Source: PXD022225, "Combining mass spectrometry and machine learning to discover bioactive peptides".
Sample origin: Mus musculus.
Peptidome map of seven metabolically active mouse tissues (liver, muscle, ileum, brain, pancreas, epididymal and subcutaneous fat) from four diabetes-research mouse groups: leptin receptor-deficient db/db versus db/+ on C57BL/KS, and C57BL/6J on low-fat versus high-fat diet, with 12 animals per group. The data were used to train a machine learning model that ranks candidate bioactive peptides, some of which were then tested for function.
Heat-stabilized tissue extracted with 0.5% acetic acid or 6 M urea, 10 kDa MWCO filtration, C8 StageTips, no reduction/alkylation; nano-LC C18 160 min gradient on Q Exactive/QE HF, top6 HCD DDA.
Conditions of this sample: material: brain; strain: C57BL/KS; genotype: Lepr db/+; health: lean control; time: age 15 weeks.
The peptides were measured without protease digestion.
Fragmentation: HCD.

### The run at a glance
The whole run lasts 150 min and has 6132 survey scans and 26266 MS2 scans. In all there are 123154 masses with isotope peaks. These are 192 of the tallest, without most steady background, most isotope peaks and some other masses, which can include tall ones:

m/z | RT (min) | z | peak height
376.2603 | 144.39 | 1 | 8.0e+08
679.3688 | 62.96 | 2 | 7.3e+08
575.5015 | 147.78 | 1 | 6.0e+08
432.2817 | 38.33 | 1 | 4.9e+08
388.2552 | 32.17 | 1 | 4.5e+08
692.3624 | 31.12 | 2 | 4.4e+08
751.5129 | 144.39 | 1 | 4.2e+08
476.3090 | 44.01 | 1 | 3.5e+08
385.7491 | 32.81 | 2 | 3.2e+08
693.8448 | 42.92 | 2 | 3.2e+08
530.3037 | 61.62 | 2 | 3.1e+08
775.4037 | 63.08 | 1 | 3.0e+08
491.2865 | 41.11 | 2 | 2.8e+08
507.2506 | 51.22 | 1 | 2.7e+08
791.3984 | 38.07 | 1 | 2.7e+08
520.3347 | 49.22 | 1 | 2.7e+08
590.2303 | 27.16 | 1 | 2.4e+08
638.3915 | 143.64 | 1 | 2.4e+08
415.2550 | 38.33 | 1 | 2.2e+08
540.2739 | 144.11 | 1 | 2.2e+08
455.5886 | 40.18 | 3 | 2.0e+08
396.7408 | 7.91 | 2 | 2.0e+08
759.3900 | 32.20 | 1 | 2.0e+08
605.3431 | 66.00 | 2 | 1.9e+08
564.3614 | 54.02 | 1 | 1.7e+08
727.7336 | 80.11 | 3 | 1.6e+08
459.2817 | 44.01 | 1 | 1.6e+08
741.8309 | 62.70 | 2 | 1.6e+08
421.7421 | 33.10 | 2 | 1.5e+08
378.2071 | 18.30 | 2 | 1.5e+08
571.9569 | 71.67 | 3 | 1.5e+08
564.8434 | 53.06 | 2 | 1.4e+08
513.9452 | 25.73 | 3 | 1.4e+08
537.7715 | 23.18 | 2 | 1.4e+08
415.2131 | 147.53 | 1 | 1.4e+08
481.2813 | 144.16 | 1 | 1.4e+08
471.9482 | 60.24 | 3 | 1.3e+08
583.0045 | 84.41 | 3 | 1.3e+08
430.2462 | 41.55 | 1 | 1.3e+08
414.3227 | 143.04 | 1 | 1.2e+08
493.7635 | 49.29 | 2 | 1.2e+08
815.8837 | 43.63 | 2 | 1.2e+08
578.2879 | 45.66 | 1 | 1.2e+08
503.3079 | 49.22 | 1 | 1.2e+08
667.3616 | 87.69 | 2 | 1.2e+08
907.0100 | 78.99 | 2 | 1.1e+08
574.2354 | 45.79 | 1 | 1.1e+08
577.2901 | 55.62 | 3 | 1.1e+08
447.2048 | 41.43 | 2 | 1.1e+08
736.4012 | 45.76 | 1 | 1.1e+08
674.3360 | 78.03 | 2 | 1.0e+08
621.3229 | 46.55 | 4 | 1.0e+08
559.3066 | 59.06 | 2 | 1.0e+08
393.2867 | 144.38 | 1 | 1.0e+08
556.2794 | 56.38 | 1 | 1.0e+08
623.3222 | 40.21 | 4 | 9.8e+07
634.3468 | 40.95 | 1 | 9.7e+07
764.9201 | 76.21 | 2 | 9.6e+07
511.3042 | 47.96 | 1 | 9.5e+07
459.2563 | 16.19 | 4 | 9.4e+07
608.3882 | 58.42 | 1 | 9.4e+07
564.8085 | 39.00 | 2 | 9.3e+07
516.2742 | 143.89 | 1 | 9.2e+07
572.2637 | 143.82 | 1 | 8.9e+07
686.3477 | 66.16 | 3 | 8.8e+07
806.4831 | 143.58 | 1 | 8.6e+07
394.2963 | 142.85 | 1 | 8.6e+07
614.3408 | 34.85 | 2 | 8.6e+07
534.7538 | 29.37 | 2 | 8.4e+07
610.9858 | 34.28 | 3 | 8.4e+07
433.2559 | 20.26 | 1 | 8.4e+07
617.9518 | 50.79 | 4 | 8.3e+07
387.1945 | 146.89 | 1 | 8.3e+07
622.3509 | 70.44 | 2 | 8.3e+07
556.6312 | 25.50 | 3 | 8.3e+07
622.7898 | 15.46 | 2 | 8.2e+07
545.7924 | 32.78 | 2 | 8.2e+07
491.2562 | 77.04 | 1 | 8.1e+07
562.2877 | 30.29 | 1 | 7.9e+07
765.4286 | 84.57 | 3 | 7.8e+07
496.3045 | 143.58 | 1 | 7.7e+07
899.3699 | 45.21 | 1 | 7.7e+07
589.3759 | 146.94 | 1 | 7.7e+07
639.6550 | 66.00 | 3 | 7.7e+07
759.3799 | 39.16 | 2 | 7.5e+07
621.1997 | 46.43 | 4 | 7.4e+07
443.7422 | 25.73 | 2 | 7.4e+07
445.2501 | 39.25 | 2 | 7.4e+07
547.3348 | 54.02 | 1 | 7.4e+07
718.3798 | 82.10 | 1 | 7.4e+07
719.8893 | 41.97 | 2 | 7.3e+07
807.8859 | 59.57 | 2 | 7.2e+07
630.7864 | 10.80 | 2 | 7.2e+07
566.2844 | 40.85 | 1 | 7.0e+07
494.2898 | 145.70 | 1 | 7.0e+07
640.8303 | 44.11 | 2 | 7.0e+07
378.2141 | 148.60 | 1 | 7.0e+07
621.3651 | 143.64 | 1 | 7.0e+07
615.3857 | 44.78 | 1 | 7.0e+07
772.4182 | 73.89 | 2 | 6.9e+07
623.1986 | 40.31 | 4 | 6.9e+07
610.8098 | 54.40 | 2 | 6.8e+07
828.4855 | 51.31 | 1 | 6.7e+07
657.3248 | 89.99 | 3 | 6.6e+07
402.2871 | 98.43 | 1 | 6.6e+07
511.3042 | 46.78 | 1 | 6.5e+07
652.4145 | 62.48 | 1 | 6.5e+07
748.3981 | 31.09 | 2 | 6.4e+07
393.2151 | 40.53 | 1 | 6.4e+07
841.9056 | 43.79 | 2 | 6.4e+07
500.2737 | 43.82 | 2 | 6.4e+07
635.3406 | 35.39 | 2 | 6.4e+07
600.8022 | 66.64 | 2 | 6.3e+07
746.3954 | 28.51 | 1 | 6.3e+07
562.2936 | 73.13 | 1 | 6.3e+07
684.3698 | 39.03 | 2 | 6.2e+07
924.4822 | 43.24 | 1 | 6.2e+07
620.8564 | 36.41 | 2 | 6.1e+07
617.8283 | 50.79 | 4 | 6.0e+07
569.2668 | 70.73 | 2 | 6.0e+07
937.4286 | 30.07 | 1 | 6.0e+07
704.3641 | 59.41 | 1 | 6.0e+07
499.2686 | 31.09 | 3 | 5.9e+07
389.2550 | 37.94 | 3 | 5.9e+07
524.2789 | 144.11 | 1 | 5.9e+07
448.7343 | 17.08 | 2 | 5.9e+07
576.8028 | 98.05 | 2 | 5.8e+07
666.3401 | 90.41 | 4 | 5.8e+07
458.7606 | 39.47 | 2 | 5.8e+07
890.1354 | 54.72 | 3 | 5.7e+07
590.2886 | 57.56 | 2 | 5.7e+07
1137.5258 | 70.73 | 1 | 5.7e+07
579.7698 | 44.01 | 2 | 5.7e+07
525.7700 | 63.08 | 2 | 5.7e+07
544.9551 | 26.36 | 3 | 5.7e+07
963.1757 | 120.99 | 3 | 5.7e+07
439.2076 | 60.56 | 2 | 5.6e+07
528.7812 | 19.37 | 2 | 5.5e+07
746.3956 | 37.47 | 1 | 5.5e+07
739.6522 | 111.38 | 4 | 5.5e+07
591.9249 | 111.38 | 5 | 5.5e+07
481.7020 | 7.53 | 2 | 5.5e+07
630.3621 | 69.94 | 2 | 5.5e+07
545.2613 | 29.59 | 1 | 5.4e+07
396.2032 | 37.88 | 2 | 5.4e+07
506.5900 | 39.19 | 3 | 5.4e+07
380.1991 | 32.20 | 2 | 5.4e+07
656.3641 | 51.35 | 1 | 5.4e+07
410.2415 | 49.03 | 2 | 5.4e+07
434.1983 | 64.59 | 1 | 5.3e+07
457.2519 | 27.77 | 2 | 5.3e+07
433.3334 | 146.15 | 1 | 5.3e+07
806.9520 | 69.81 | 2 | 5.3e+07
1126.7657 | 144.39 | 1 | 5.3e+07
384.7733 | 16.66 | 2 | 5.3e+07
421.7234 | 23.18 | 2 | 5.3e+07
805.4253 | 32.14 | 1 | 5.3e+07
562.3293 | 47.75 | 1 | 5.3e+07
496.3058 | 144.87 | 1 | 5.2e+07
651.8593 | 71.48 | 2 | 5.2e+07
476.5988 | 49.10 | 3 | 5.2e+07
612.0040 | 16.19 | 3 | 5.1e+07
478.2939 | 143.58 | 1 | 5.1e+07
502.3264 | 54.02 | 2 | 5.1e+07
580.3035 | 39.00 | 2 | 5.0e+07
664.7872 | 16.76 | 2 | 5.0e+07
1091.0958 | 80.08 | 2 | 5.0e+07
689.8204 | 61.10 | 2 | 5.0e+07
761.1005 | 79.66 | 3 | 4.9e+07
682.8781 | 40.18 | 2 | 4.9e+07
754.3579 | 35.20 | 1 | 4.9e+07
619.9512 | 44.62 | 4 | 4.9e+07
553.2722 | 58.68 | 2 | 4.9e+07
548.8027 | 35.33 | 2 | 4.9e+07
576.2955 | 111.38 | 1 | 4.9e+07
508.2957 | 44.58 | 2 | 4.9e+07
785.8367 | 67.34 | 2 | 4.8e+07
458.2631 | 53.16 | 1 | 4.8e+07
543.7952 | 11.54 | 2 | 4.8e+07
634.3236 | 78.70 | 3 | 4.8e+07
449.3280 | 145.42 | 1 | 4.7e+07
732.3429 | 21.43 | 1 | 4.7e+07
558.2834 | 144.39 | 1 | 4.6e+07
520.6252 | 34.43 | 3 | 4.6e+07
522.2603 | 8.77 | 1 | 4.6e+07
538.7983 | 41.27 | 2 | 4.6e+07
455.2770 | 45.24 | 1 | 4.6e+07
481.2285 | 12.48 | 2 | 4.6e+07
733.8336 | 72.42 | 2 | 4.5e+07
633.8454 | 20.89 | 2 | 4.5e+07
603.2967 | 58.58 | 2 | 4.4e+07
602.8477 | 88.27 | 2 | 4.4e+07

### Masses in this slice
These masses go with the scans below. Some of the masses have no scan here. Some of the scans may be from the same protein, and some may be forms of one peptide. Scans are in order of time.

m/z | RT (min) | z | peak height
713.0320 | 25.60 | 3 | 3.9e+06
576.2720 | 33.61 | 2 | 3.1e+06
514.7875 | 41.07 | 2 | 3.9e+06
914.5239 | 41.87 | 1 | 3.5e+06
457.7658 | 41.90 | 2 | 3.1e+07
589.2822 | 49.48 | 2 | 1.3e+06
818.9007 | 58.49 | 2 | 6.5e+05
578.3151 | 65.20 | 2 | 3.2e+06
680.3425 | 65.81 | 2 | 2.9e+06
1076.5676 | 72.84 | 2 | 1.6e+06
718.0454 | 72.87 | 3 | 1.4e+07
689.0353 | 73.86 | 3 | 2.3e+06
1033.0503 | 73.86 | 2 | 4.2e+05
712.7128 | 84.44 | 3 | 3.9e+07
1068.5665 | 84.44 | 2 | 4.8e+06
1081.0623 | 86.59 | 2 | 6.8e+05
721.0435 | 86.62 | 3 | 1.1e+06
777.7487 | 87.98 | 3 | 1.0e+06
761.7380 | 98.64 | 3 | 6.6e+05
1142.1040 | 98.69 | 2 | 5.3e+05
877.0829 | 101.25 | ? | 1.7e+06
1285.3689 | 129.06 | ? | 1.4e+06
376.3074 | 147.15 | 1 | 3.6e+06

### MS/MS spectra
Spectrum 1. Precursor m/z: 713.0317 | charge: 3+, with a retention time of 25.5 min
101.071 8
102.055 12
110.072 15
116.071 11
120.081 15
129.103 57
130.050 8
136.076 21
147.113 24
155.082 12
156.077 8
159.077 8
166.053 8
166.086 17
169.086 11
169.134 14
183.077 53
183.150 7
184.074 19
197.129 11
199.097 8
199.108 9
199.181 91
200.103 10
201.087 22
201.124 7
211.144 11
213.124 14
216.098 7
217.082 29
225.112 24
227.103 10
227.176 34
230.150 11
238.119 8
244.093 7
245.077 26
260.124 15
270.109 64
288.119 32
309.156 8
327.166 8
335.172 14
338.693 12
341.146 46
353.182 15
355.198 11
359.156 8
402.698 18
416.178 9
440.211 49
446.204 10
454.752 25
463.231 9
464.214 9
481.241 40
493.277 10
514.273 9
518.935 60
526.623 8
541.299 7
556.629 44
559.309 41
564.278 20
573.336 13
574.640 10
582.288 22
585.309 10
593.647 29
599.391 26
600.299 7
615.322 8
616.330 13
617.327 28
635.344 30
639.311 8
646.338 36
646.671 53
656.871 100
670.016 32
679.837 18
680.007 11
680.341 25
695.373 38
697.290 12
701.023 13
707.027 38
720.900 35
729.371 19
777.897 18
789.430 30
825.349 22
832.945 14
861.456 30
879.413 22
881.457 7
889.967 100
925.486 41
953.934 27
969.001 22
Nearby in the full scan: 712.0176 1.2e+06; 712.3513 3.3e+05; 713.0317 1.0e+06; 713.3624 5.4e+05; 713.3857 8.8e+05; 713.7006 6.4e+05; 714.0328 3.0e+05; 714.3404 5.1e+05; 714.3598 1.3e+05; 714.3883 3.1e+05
Top candidate: [Acetyl]-SASAGGSHQPSQSRAIPTRTV
Probability: 99%
Also possible: none in contention
From: Eukaryotic translation initiation factor 4E-binding protein 2 (Eif4ebp2, P70445)
Fragment ions:
101.071  immonium Q
102.055  a1
110.072  immonium H
130.050  b1
183.077  b2-H2O
201.087  b2
201.124  y2-H2O
216.098  internal SAG
260.124  a3
270.109  b3-H2O
288.119  b3
341.146  b4-H2O
359.156  b4
416.178  b5
573.336  y5
617.327  y18^3+
646.338  y19^3+
646.671  y19^3+ 13C
656.871  y12^2+
670.016  y20^3+
697.290  b8
707.027  parent-H2O^3+
720.900  y13^2+
789.430  y14^2+
825.349  b9
832.945  y15^2+
861.456  y16^2+
881.457  y17-NH3^2+
889.967  y17^2+
925.486  y18^2+
969.001  y19^2+

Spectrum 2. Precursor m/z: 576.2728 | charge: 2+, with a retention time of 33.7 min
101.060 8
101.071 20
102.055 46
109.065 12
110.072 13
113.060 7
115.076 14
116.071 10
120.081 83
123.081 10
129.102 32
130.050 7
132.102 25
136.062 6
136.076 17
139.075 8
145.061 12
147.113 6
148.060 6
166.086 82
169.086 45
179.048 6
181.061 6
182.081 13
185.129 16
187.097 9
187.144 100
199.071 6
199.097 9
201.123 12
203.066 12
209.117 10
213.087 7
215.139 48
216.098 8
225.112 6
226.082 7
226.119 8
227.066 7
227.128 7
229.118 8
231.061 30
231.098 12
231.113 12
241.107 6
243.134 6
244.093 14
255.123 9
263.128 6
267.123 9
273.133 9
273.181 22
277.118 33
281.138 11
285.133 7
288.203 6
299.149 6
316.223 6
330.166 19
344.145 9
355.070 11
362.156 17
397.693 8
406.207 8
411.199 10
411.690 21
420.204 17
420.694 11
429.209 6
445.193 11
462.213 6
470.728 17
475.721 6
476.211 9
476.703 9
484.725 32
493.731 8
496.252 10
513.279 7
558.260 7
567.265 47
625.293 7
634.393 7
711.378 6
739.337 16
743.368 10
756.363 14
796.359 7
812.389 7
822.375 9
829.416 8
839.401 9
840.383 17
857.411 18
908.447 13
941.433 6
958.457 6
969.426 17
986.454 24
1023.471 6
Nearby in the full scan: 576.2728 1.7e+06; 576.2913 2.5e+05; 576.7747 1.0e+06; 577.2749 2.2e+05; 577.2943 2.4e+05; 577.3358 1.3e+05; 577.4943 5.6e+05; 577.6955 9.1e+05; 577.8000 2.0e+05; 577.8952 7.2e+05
Top candidate: QDLRENTEF
Probability: 99%
Also possible: none in contention
From: Neuron-specific calcium-binding protein hippocalcin (Hpca, P84075)
Fragment ions:
101.071  a1
102.055  immonium E
120.081  immonium F
166.086  y1
216.098  a2
226.082  b2-H2O
227.066  b2-NH3
244.093  b2
277.118  y2-H2O
420.204  b7-H2O^2+
420.694  b7-NH3^2+
429.209  b7^2+
484.725  b8-H2O^2+
493.731  b8^2+
496.252  b4-NH3
513.279  b4
567.265  parent-H2O^2+
625.293  b5-NH3
739.337  b6-NH3
756.363  b6
829.416  a7
839.401  b7-H2O
840.383  b7-NH3
857.411  b7
908.447  y7
958.457  a8
969.426  b8-NH3
986.454  b8
1023.471  y8

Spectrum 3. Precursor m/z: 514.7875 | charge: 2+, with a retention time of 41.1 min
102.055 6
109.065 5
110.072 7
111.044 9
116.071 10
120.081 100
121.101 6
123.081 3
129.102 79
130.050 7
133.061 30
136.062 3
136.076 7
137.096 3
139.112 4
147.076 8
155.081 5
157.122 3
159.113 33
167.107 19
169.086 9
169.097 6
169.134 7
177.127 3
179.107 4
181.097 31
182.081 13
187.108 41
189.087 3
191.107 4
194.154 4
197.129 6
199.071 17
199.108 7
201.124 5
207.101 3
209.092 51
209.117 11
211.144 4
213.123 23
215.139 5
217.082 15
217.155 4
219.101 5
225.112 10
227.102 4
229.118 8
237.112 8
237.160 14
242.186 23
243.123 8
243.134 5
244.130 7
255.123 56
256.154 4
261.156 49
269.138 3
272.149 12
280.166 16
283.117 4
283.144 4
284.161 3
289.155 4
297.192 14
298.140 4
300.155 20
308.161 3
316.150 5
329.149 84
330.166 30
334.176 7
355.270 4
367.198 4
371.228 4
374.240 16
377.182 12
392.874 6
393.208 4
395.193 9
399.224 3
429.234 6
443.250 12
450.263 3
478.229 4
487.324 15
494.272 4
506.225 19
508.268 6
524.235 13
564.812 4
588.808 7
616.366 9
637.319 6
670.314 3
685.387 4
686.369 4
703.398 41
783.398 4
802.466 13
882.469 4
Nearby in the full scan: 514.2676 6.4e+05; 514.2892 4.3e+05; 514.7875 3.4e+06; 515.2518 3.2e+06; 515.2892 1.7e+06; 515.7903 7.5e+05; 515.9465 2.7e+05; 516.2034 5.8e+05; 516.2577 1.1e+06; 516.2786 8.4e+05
Top candidate: EPVSELLKN
Probability: 99%
Also possible: none in contention
From: Cathepsin D (Ctsd, P18242)
Fragment ions:
102.055  a1
133.061  y1
199.108  a2
209.092  b2-H2O
227.102  b2
244.130  y2-NH3
261.156  y2
284.161  internal PVS
298.140  internal VSE-H2O
308.161  b3-H2O
316.150  internal VSE
330.166  internal SEL
355.270  internal LLK
374.240  y3
395.193  b4-H2O
429.234  internal VSEL
443.250  internal SELL
450.263  y8^2+
487.324  y4
524.235  b5-H2O
616.366  y5
637.319  b6-H2O
685.387  y6-H2O
686.369  y6-NH3
703.398  y6
802.466  y7

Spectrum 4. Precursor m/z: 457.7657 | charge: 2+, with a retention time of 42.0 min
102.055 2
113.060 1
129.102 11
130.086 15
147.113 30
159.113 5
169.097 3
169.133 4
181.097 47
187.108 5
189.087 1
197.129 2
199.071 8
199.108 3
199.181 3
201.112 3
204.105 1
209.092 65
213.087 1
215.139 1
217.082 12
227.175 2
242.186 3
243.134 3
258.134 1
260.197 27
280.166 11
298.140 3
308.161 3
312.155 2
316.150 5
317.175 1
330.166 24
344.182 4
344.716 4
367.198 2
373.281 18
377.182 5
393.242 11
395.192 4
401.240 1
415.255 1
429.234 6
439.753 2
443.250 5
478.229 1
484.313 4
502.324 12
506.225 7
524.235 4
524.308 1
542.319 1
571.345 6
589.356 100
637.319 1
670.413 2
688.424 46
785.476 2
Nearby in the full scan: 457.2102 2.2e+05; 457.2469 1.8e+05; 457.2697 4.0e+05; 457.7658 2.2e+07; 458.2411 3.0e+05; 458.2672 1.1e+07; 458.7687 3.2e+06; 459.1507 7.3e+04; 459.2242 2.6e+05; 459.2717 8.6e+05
Against scan 3, this peptide measures about 114.04 Da lighter. Shifted by that mass: that scan's y2 to 147.113 (y1 here), y3 to 260.197 (y2 here), y4 to 373.281 (y3 here), y5 to 502.324 (y4 here), y6 to 589.356 (y5 here).
Top candidate: EPVSELLK
Probability: 99%
Also possible: none in contention
From: Cathepsin D (Ctsd, P18242)
Fragment ions:
102.055  a1
129.102  y1-H2O
130.086  y1-NH3
147.113  y1
159.113  internal VS-CO
169.097  internal VS-H2O
169.133  internal PV-CO
187.108  internal VS
189.087  internal SE-CO
197.129  internal PV
199.071  internal SE-H2O
199.108  a2
199.181  internal LL-CO
209.092  b2-H2O
215.139  internal EL-CO
217.082  internal SE
227.175  internal LL
242.186  y2-H2O
243.134  internal EL
260.197  y2
298.140  internal VSE-H2O
308.161  b3-H2O
312.155  internal SEL-H2O
316.150  internal VSE
330.166  internal SEL
344.716  y6^2+
373.281  y3
393.242  y7^2+
395.192  b4-H2O
429.234  internal VSEL
443.250  internal SELL
484.313  y4-H2O
502.324  y4
524.235  b5-H2O
571.345  y5-H2O
589.356  y5
637.319  b6-H2O
670.413  y6-H2O
688.424  y6
785.476  y7

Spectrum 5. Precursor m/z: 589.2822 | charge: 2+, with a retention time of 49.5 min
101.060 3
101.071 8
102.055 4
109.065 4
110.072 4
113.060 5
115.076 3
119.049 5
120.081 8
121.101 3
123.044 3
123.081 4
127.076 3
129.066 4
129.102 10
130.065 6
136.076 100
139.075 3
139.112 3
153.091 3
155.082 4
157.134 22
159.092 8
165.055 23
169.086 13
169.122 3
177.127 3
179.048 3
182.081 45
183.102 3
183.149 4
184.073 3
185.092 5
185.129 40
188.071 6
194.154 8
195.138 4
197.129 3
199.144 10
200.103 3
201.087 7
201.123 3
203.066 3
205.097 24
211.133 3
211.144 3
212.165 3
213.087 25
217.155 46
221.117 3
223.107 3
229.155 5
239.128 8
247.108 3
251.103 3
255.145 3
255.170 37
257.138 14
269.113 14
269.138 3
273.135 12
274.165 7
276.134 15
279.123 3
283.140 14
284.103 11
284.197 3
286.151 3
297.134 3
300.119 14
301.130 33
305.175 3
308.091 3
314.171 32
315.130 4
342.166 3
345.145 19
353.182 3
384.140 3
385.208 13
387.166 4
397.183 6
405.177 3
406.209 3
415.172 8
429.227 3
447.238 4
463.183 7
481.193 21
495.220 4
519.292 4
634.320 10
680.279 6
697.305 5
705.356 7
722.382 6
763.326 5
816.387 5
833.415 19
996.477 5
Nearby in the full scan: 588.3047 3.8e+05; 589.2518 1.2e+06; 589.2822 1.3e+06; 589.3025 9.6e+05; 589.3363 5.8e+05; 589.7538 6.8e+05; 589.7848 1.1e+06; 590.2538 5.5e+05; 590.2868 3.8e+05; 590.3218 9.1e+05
Top candidate: KNYLDAQYY
Probability: 98%
Also possible: none in contention
From: Cathepsin D (Ctsd, P18242)
Fragment ions:
101.071  immonium Q
136.076  immonium Y
182.081  y1
315.130  internal DAQ
345.145  y2
353.182  b6^2+
406.209  b3
519.292  b4
634.320  b5
705.356  b6
816.387  b7-NH3
833.415  b7
996.477  b8

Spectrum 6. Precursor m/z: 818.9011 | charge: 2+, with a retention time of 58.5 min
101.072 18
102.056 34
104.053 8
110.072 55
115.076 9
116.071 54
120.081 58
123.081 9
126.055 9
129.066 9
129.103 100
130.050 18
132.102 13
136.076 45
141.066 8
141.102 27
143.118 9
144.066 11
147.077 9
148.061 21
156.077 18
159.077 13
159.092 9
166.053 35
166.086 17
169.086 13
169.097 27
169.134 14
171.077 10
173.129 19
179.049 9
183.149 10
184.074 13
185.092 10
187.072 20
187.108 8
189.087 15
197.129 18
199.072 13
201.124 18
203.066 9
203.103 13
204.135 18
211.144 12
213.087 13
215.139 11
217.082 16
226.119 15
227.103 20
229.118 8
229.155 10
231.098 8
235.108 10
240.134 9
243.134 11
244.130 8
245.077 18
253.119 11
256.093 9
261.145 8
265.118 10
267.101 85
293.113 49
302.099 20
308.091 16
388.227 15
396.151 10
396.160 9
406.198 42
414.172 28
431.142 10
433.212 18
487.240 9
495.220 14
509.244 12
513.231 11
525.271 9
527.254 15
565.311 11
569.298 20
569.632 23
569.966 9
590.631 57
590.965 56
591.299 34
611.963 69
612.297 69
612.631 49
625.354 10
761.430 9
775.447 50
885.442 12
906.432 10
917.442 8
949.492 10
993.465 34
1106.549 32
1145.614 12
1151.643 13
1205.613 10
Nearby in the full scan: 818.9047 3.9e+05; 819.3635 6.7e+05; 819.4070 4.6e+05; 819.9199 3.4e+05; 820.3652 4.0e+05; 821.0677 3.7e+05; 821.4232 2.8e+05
Top candidate: ESGGTVLSTNWSDVGK
Probability: 90%
Also possible: none in contention
From: Protein SGT1 homolog (Sugt1, Q9CX34)
Fragment ions:
102.056  a1
129.103  y1-H2O
159.092  immonium W
187.108  y2-NH3
189.087  a2
199.072  b2-H2O
204.135  y2
217.082  b2
256.093  b3-H2O
513.231  b6-H2O
906.432  y8
993.465  y9
1106.549  y10
1205.613  y11

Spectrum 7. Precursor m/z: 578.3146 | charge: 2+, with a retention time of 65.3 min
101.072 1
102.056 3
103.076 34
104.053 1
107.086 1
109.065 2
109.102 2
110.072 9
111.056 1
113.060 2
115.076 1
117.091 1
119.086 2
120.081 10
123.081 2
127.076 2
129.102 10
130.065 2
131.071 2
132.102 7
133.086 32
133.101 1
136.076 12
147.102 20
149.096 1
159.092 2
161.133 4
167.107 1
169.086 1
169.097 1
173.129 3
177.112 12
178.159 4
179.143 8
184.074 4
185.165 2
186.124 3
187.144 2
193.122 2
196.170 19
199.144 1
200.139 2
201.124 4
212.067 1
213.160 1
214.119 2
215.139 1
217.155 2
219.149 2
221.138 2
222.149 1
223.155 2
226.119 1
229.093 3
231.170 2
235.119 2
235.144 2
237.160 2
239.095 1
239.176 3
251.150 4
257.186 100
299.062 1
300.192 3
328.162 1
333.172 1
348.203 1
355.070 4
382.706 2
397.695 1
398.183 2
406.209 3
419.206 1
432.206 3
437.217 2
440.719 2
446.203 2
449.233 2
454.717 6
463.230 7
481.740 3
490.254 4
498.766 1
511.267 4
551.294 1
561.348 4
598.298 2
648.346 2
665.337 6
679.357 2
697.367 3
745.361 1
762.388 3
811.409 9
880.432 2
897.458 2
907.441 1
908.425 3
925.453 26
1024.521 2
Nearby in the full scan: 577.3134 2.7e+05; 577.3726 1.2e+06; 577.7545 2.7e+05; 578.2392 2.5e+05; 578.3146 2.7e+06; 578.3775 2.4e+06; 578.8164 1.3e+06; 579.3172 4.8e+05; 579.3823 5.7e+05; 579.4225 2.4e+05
Top candidate: YPHISVNNVL
Probability: 99%
Also possible: none in contention
From: Cathepsin D (Ctsd, P18242)
Fragment ions:
110.072  immonium H
132.102  y1
136.076  immonium Y
213.160  y2-H2O
231.170  y2
300.192  internal ISV
328.162  internal VNN
348.203  internal PHI
397.695  b7-NH3^2+
398.183  b3
406.209  b7^2+
454.717  b8-NH3^2+
463.230  b8^2+
511.267  b4
598.298  b5
648.346  internal PHISVN
679.357  b6-H2O
697.367  b6
811.409  b7
897.458  a8
907.441  b8-H2O
908.425  b8-NH3
925.453  b8
1024.521  b9

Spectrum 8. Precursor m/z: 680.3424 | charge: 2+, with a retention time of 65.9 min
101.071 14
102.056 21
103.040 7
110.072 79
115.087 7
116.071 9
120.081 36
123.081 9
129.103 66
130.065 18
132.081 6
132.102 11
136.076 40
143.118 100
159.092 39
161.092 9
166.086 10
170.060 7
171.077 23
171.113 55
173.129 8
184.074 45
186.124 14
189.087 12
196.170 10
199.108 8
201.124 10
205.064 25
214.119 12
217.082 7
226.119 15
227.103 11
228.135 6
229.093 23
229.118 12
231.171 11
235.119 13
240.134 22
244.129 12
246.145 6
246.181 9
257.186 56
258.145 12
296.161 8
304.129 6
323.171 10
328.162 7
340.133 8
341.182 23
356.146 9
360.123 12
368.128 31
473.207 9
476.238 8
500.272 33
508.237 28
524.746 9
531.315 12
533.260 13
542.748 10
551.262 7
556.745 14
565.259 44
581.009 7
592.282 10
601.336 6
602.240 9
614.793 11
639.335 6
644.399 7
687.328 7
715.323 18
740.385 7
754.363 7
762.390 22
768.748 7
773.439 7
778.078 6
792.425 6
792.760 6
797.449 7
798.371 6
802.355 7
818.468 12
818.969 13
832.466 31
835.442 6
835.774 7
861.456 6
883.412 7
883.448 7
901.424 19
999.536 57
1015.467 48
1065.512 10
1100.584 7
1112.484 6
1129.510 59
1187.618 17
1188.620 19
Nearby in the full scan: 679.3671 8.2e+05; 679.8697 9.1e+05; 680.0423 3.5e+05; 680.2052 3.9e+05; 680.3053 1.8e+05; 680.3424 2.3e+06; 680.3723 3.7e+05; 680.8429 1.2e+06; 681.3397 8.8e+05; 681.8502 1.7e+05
Against scan 7, the neutral mass is about 204.06 Da heavier. The peaks in common include that scan's y1 and y2. Shifted by that mass: that scan's b3 to 602.240 (b5 here), b4 to 715.323 (b6 here), b5 to 802.355 (b7 here), b6 to 901.424 (b8 here), b7 to 1015.467 (b9 here).
Top candidate: M[Oxidation]GYPHISVNNVL
Probability: 99%
Also possible: none in contention
From: Cathepsin D (Ctsd, P18242)
Fragment ions:
110.072  immonium H
132.102  y1
136.076  immonium Y
205.064  b2
231.171  y2
304.129  b3-CH4SO
328.162  internal VNN
340.133  a3
368.128  b3
508.237  b9^2+
556.745  b10-NH3^2+
565.259  b10^2+
602.240  b5
614.793  b11^2+
687.328  a6
715.323  b6
802.355  b7
883.412  b8-H2O
901.424  b8
1015.467  b9
1065.512  b10-CH4SO
1112.484  b10-NH3
1129.510  b10
Probably co-isolated: GISTPEELGLDKV (2+, m/z 679.37): b2 171.113, y2 246.181, b3 258.145, y5 531.315, y6 644.399, y7 773.439, y9 999.536, y10 1100.584, y11 1187.618

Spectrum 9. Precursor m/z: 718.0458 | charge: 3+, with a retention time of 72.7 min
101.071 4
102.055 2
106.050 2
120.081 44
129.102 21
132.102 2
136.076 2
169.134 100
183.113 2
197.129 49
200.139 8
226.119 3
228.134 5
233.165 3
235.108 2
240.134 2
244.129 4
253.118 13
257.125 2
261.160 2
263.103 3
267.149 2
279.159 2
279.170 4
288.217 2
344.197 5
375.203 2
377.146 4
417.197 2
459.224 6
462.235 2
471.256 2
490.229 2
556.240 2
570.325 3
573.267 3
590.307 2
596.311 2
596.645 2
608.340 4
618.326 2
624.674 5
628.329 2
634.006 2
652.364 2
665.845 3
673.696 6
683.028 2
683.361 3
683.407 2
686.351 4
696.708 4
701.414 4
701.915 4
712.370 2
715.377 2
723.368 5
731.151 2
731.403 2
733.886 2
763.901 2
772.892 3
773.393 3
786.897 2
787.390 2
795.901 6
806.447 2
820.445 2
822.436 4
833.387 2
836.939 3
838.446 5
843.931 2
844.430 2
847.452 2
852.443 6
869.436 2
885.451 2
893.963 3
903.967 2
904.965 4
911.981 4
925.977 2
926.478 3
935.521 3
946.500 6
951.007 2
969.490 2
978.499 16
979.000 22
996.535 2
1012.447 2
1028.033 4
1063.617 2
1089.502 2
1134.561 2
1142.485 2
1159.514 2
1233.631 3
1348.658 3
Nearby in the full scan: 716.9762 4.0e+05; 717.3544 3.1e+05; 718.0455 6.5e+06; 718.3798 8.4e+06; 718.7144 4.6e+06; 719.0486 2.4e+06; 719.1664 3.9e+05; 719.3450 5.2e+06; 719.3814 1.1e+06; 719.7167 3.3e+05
Top candidate: PVFDNLM[Oxidation]QQKLVDKNIFS
Probability: 99%
Also possible: none in contention
From: Cathepsin D (Ctsd, P18242)
Fragment ions:
101.071  immonium Q
106.050  y1
120.081  immonium F
169.134  a2
197.129  b2
200.139  internal NL-CO
228.134  internal NL
233.165  internal IF-CO
235.108  y2-H2O
244.129  internal DK
253.118  y2
257.125  internal QQ
261.160  internal IF
263.103  internal FD
344.197  b3
375.203  internal NIF
377.146  internal FDN
459.224  b4
462.235  y4-H2O
471.256  internal DKNI
490.229  internal FDNL
556.240  b5-NH3
573.267  b5
608.340  y5
665.845  b11^2+
686.351  b6
696.708  parent-CH4SO^3+
712.370  parent-NH3^3+
715.377  b12^2+
723.368  y6
733.886  y12^2+
772.892  b13^2+
773.393  b13^2+ 13C
822.436  y7
833.387  b7
836.939  b14^2+
838.446  y14-H2O^2+
847.452  y14^2+
885.451  b15-NH3^2+
893.963  b15^2+
904.965  y15^2+
935.521  y8
946.500  y16-CH4SO^2+
969.490  y16-H2O^2+
978.499  y16^2+
979.000  y16^2+ 13C
1028.033  y17^2+
1063.617  y9
1089.502  b9

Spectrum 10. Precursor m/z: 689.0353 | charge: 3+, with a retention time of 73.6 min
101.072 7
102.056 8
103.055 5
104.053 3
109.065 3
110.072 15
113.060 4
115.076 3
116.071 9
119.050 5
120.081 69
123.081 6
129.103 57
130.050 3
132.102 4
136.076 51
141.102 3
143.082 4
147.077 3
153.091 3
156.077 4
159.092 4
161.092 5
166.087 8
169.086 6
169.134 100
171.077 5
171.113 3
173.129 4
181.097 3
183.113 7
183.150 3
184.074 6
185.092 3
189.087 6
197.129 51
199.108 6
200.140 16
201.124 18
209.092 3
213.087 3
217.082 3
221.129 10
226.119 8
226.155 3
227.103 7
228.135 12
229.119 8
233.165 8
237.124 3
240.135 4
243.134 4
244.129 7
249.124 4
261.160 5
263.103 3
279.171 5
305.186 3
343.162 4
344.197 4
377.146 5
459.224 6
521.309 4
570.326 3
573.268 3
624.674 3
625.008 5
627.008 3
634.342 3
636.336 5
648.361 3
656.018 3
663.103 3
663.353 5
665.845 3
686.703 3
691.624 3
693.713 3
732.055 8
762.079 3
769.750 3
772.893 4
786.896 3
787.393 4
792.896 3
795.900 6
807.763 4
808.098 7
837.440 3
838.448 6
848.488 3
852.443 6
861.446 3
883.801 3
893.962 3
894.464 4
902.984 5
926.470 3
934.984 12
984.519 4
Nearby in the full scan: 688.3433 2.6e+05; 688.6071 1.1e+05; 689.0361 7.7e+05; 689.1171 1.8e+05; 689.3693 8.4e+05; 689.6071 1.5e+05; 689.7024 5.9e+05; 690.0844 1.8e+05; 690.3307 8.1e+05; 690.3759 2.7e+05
Compared with scan 9, this peptide measures about 87.03 Da lighter. The peaks in common include scan 9's b2, b3, b4, b5, b11^2+, b13^2+ and b15^2+. Moved by the same mass, divided by the ion's charge: scan 9's y2 to 166.087 (y1 here), y5 to 521.309 (y4 here), y6 to 636.336 (y5 here), y8 to 848.488 (y7 here), y15^2+ to 861.446 (y14^2+ here).
Top candidate: PVFDNLM[Oxidation]QQKLVDKNIF
Probability: 99%
Also possible: none in contention
From: Cathepsin D (Ctsd, P18242)
Fragment ions:
101.072  immonium Q
104.053  immonium M
120.081  immonium F
166.087  y1
169.134  a2
197.129  b2
261.160  y4^2+
279.171  y2
343.162  internal DNL
344.197  b3
377.146  internal FDN
459.224  b4
521.309  y4
573.268  b5
636.336  y5
665.845  b11^2+
772.893  b13^2+
848.488  y7
852.443  y14-H2O^2+
861.446  y14^2+
893.962  b15^2+
894.464  b15^2+ 13C
902.984  y15-CH4SO^2+
926.470  y15-NH3^2+
934.984  y15^2+
984.519  y16^2+

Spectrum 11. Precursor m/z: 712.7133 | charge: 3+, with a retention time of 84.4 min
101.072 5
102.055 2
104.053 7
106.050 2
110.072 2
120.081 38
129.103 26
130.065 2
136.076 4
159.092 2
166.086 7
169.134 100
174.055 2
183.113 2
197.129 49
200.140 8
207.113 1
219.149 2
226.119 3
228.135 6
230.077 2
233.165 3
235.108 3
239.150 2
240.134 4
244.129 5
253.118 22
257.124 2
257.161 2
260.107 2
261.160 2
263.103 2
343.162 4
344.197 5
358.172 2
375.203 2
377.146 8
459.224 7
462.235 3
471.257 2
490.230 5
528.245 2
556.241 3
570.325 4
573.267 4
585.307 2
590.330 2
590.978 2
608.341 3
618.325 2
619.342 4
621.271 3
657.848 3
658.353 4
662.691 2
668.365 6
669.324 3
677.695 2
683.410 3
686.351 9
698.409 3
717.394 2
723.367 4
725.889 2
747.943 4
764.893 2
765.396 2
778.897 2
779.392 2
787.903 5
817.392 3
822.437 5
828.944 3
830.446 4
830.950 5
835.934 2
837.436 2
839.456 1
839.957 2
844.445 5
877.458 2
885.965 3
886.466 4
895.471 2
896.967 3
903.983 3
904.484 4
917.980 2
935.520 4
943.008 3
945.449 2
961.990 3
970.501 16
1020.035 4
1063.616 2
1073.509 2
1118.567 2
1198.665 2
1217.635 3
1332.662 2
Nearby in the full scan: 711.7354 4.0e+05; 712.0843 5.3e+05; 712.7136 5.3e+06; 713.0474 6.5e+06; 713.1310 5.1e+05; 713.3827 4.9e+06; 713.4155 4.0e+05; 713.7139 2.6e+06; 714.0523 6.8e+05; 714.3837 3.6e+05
Compared with scan 9, the neutral mass is about 16.00 Da lighter. The peaks in common include that scan's b6, y1, y2, y5, y6, y7, y8 and y9. Shifted by that mass, divided by the ion's charge: scan 9's b7 to 817.392, b9 to 1073.509, b11^2+ to 657.848, b13^2+ to 764.893, b14^2+ to 828.944.
Top candidate: PVFDNLMQQKLVDKNIFS
Probability: 99%
Also possible: none in contention
From: Cathepsin D (Ctsd, P18242)
Fragment ions:
101.072  immonium Q
104.053  immonium M
106.050  y1
120.081  immonium F
169.134  a2
197.129  b2
200.140  internal NL-CO
228.135  internal NL
230.077  internal DN
233.165  internal IF-CO
235.108  y2-H2O
244.129  internal DK
253.118  y2
257.124  internal QQ
257.161  internal QK
260.107  internal MQ
261.160  internal IF
263.103  internal FD
343.162  internal DNL
344.197  b3
358.172  internal DKN
375.203  internal NIF
377.146  internal FDN
459.224  b4
462.235  y4-H2O
471.257  internal DKNI
490.230  internal FDNL
556.241  b5-NH3
573.267  b5
590.330  y5-H2O
608.341  y5
657.848  b11^2+
658.353  a6
669.324  b6-NH3
686.351  b6
723.367  y6
725.889  y12^2+
764.893  b13^2+
765.396  b13^2+ 13C
817.392  b7
822.437  y7
828.944  b14^2+
830.446  y14-H2O^2+
830.950  y14-H2O^2+ 13C
839.456  y14^2+
839.957  y14^2+ 13C
877.458  b15-NH3^2+
885.965  b15^2+
886.466  b15^2+ 13C
896.967  y15^2+
935.520  y8
945.449  b8
961.990  y16-NH3^2+
970.501  y16^2+
1020.035  y17^2+
1063.616  y9
1073.509  b9

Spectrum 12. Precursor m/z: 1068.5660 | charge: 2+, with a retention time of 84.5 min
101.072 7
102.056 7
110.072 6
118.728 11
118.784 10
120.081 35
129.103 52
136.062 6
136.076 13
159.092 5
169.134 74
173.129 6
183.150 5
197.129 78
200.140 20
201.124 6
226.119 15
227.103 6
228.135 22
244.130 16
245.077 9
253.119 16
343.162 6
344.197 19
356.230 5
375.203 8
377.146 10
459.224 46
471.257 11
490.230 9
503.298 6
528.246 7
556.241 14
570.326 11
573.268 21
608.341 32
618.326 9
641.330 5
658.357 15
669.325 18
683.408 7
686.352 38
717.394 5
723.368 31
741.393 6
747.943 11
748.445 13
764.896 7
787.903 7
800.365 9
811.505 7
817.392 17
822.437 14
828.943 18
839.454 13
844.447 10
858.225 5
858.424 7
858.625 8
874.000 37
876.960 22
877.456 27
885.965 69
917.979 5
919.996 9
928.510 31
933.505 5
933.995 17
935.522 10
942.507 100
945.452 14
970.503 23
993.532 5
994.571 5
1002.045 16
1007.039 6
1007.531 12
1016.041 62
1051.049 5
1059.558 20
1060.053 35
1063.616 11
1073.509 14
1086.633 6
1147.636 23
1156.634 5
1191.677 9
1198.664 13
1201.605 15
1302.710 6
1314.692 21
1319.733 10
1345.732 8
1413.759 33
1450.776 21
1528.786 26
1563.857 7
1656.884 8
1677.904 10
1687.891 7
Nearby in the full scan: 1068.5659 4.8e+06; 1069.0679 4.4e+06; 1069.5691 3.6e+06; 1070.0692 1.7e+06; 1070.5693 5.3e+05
The same neutral mass as scan 11, at another charge and at about the same time. Shared peaks include that scan's y2, y5, y6, y7, y8, y9, y14^2+ and y16^2+.
Top candidate: PVFDNLMQQKLVDKNIFS
Probability: 99%
Also possible: none in contention
From: Cathepsin D (Ctsd, P18242)
Fragment ions:
101.072  immonium Q
120.081  immonium F
169.134  a2
197.129  b2
200.140  internal NL-CO
228.135  internal NL
244.130  internal DK
253.119  y2
343.162  internal DNL
344.197  b3
356.230  internal KNI
375.203  internal NIF
377.146  internal FDN
459.224  b4
471.257  internal DKNI
490.230  internal FDNL
503.298  internal KNIF
556.241  b5-NH3
573.268  b5
608.341  y5
658.357  a6
669.325  b6-NH3
686.352  b6
723.368  y6
764.896  b13^2+
800.365  b7-NH3
817.392  b7
822.437  y7
828.943  b14^2+
839.454  y14^2+
876.960  b15-H2O^2+
877.456  b15-NH3^2+
885.965  b15^2+
933.505  b16-H2O^2+
933.995  b16-NH3^2+
935.522  y8
942.507  b16^2+
945.452  b8
970.503  y16^2+
1007.039  b17-H2O^2+
1007.531  b17-NH3^2+
1016.041  b17^2+
1059.558  parent-H2O^2+
1060.053  parent-NH3^2+
1063.616  y9
1073.509  b9
1191.677  y10
1201.605  b10
1302.710  y11-NH3
1314.692  b11
1319.733  y11
1413.759  b12
1450.776  y12
1528.786  b13
1563.857  y13
1656.884  b14
1677.904  y14

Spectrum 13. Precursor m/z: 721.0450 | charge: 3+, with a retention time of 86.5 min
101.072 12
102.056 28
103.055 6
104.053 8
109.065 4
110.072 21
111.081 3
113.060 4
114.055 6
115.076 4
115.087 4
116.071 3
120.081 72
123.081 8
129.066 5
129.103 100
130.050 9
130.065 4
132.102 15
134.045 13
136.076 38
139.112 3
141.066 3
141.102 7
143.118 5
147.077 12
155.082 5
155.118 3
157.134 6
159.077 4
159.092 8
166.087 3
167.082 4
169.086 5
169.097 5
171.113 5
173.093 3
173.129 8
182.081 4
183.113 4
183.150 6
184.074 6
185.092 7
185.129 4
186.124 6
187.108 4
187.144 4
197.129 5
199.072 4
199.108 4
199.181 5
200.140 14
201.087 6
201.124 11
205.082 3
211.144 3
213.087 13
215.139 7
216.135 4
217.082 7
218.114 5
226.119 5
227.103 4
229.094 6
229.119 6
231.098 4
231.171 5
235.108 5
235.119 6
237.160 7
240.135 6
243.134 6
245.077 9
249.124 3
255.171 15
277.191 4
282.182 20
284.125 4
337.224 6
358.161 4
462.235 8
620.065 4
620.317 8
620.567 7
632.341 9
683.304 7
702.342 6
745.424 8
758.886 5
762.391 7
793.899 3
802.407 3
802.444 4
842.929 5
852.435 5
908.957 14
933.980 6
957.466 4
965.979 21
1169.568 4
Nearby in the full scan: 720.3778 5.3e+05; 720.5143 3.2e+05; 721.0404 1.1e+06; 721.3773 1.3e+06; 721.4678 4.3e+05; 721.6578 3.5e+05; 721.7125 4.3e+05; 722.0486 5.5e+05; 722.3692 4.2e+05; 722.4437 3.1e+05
Relative to scan 8, the neutral mass is about 801.44 Da heavier. Recurring here: that scan's y1 and y2. Shifted by that mass, divided by the ion's charge: scan 8's b3 to 1169.568 (b11 here), b9^2+ to 908.957 (b17^2+ here), b10^2+ to 965.979 (b18^2+ here).
Top candidate: AKFDGILGM[Oxidation]GYPHISVNNVL
Probability: 99%
Also possible: none in contention
From: Cathepsin D (Ctsd, P18242)
Fragment ions:
104.053  immonium M
110.072  immonium H
120.081  immonium F
132.102  y1
136.076  immonium Y
183.113  b2-NH3
200.140  b2
231.171  y2
462.235  b4
632.341  b6
702.342  b13^2+
745.424  b7
758.886  b14^2+
802.407  b15^2+
802.444  b8
842.929  b16-H2O^2+
908.957  b17^2+
957.466  b18-NH3^2+
965.979  b18^2+
1169.568  b11

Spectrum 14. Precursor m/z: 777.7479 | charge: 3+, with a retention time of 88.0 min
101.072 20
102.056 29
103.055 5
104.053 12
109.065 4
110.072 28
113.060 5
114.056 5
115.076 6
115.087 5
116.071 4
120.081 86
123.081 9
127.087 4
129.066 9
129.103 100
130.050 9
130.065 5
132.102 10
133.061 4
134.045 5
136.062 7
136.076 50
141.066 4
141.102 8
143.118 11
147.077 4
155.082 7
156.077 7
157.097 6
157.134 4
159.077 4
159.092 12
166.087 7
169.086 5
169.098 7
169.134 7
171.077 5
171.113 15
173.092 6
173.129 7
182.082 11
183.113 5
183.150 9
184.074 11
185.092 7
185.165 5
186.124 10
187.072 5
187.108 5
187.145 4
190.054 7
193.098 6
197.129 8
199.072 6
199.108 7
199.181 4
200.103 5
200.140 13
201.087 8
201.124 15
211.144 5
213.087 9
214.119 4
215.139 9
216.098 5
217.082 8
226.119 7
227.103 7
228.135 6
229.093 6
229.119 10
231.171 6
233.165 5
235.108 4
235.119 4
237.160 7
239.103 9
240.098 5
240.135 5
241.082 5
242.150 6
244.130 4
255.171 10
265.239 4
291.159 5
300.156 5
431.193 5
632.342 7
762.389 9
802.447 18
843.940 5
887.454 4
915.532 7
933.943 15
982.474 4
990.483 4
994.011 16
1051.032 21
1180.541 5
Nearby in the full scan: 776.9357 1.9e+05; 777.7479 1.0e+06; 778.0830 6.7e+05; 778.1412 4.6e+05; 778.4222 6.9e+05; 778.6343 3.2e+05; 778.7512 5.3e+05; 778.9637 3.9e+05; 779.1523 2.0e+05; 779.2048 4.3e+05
Relative to scan 13, the neutral mass is about 170.11 Da heavier. Shared peaks include that scan's y1 and y2. Moved by the same mass, divided by the ion's charge: scan 13's b4 to 632.342 (b6 here), b6 to 802.447 (b8 here), b7 to 915.532 (b9 here), b14^2+ to 843.940 (b16^2+ here), b15^2+ to 887.454 (b17^2+ here).
Top candidate: VAAKFDGILGM[Oxidation]GYPHISVNNVL
Probability: 90%
Also possible: none in contention
From: Cathepsin D (Ctsd, P18242)
Fragment ions:
104.053  immonium M
110.072  immonium H
120.081  immonium F
132.102  y1
136.076  immonium Y
143.118  a2
171.113  b2
231.171  y2
242.150  b3
632.342  b6
802.447  b8
843.940  b16^2+
887.454  b17^2+
915.532  b9
994.011  b19^2+
1051.032  b20^2+

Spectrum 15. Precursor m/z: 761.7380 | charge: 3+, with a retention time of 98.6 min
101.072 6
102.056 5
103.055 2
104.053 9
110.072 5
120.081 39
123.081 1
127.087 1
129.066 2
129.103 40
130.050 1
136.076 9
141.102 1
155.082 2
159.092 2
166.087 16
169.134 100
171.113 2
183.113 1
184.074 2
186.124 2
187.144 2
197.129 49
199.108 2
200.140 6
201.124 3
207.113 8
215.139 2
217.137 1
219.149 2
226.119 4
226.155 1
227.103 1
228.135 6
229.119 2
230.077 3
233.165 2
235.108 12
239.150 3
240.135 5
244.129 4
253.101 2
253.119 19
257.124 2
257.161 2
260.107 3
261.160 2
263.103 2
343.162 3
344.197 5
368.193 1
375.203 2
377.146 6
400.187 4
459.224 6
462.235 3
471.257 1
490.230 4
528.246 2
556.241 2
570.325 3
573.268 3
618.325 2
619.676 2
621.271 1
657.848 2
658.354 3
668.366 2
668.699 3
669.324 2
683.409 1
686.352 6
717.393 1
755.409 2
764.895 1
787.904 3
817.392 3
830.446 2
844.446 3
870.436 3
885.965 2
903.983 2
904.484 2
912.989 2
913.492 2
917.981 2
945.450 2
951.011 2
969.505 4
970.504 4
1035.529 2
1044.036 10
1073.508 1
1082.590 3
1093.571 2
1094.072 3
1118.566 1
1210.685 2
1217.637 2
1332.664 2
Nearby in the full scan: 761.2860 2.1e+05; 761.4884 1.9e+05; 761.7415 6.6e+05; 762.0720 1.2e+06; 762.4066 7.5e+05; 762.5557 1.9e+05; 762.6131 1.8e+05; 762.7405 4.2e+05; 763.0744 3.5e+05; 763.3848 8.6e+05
Compared with scan 11, this peptide measures about 147.07 Da heavier. The peaks in common include scan 11's b5, b6, b7, b8, b9, b11^2+, b13^2+ and b15^2+. Shifted by that mass: scan 11's y1 to 253.119 (y2 here), y2 to 400.187 (y3 here), y5 to 755.409 (y6 here), y6 to 870.436 (y7 here), y7 to 969.505 (y8 here).
Top candidate: PVFDNLMQQKLVDKNIFSF
Probability: 99%
Also possible: none in contention
From: Cathepsin D (Ctsd, P18242)
Fragment ions:
101.072  immonium Q
104.053  immonium M
120.081  immonium F
166.087  y1
169.134  a2
197.129  b2
200.140  internal NL-CO
228.135  internal NL
230.077  internal DN
233.165  internal IF-CO
235.108  y2-H2O
244.129  internal DK
253.119  y2
257.124  internal QQ
257.161  internal QK
260.107  internal MQ
261.160  internal IF
263.103  internal FD
343.162  internal DNL
344.197  b3
375.203  internal NIF
377.146  internal FDN
400.187  y3
459.224  b4
462.235  internal NIFS
471.257  internal DKNI
490.230  internal FDNL
556.241  b5-NH3
573.268  b5
657.848  b11^2+
658.354  a6
669.324  b6-NH3
686.352  b6
755.409  y6
764.895  b13^2+
817.392  b7
870.436  y7
885.965  b15^2+
903.983  y15-H2O^2+
904.484  y15-NH3^2+
912.989  y15^2+
913.492  y15^2+ 13C
945.450  b8
969.505  y8
970.504  y16^2+
1035.529  y17-NH3^2+
1044.036  y17^2+
1073.508  b9
1082.590  y9
1093.571  y18^2+
1094.072  y18^2+ 13C
1210.685  y10

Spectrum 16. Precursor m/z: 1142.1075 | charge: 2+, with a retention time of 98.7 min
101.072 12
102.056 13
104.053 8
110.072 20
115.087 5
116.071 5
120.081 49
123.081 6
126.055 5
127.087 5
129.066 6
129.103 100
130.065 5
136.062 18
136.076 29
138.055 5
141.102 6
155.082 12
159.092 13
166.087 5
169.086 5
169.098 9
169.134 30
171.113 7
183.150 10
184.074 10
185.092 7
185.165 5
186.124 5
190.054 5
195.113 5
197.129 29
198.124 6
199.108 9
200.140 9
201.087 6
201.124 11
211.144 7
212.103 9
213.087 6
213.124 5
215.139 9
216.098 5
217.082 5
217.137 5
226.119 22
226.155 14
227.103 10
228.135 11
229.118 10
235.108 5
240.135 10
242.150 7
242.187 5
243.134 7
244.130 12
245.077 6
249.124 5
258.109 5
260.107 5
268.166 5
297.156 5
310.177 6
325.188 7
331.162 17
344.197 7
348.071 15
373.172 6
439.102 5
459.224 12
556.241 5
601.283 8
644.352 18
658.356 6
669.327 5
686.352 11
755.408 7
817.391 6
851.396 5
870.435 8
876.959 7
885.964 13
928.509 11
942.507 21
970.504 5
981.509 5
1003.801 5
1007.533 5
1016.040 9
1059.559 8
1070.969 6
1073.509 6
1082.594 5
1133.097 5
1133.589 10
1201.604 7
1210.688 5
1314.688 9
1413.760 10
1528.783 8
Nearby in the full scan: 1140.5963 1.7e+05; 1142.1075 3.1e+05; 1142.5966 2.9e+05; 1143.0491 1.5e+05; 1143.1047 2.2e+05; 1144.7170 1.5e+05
Same neutral mass as scan 15, in a different charge state and at about the same time. The peaks in common include that scan's b9, b15^2+, y1, y6, y7, y9, y10 and y16^2+.
Top candidate: PVFDNLMQQKLVDKNIFSF
Probability: 90%
Also possible: none in contention
From: Cathepsin D (Ctsd, P18242)
Fragment ions:
101.072  immonium Q
104.053  immonium M
120.081  immonium F
166.087  y1
169.134  a2
197.129  b2
235.108  y2-H2O
344.197  b3
459.224  b4
556.241  b5-NH3
658.356  a6
669.327  b6-NH3
686.352  b6
755.408  y6
817.391  b7
870.435  y7
876.959  b15-H2O^2+
885.964  b15^2+
942.507  b16^2+
970.504  y16^2+
1007.533  b17-NH3^2+
1016.040  b17^2+
1059.559  b18^2+
1073.509  b9
1082.594  y9
1133.097  parent-H2O^2+
1133.589  parent-NH3^2+
1201.604  b10
1210.688  y10
1314.688  b11
1413.760  b12
1528.783  b13

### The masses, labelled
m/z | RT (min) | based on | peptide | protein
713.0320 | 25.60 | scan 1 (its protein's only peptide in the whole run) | [Acetyl]-SASAGGSHQPSQSRAIPTRTV | Eif4ebp2 (rests on one peptide)
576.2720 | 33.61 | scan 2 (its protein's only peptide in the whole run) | QDLRENTEF | Hpca (rests on one peptide)
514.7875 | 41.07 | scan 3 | EPVSELLKN | Ctsd
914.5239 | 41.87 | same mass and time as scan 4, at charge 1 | EPVSELLK | Ctsd
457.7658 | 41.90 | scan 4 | EPVSELLK | Ctsd
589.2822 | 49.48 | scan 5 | KNYLDAQYY | Ctsd
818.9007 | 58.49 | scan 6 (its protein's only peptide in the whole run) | ESGGTVLSTNWSDVGK | Sugt1 (rests on one peptide)
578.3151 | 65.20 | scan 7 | YPHISVNNVL | Ctsd
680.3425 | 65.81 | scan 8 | M[Oxidation]GYPHISVNNVL | Ctsd
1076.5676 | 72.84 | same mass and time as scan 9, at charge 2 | PVFDNLM[Oxidation]QQKLVDKNIFS | Ctsd
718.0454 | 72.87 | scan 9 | PVFDNLM[Oxidation]QQKLVDKNIFS | Ctsd
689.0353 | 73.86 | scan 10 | PVFDNLM[Oxidation]QQKLVDKNIF | Ctsd
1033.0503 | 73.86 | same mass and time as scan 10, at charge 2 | PVFDNLM[Oxidation]QQKLVDKNIF | Ctsd
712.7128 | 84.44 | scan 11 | PVFDNLMQQKLVDKNIFS | Ctsd
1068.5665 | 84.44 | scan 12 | PVFDNLMQQKLVDKNIFS | Ctsd
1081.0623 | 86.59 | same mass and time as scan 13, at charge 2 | AKFDGILGM[Oxidation]GYPHISVNNVL | Ctsd
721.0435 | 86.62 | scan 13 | AKFDGILGM[Oxidation]GYPHISVNNVL | Ctsd
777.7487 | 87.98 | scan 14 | VAAKFDGILGM[Oxidation]GYPHISVNNVL | Ctsd
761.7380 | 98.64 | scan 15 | PVFDNLMQQKLVDKNIFSF | Ctsd
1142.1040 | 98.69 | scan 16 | PVFDNLMQQKLVDKNIFSF | Ctsd
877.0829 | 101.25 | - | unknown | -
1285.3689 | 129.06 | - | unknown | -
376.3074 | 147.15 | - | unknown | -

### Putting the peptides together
- Scans 3, 4, 5, 7, 8, 9, 10, 11, 12, 13, 14, 15 and 16: 10 peptides of Cathepsin D (Ctsd, P18242). These scans cover residues 65-80 and 189-229 of its 410 residues.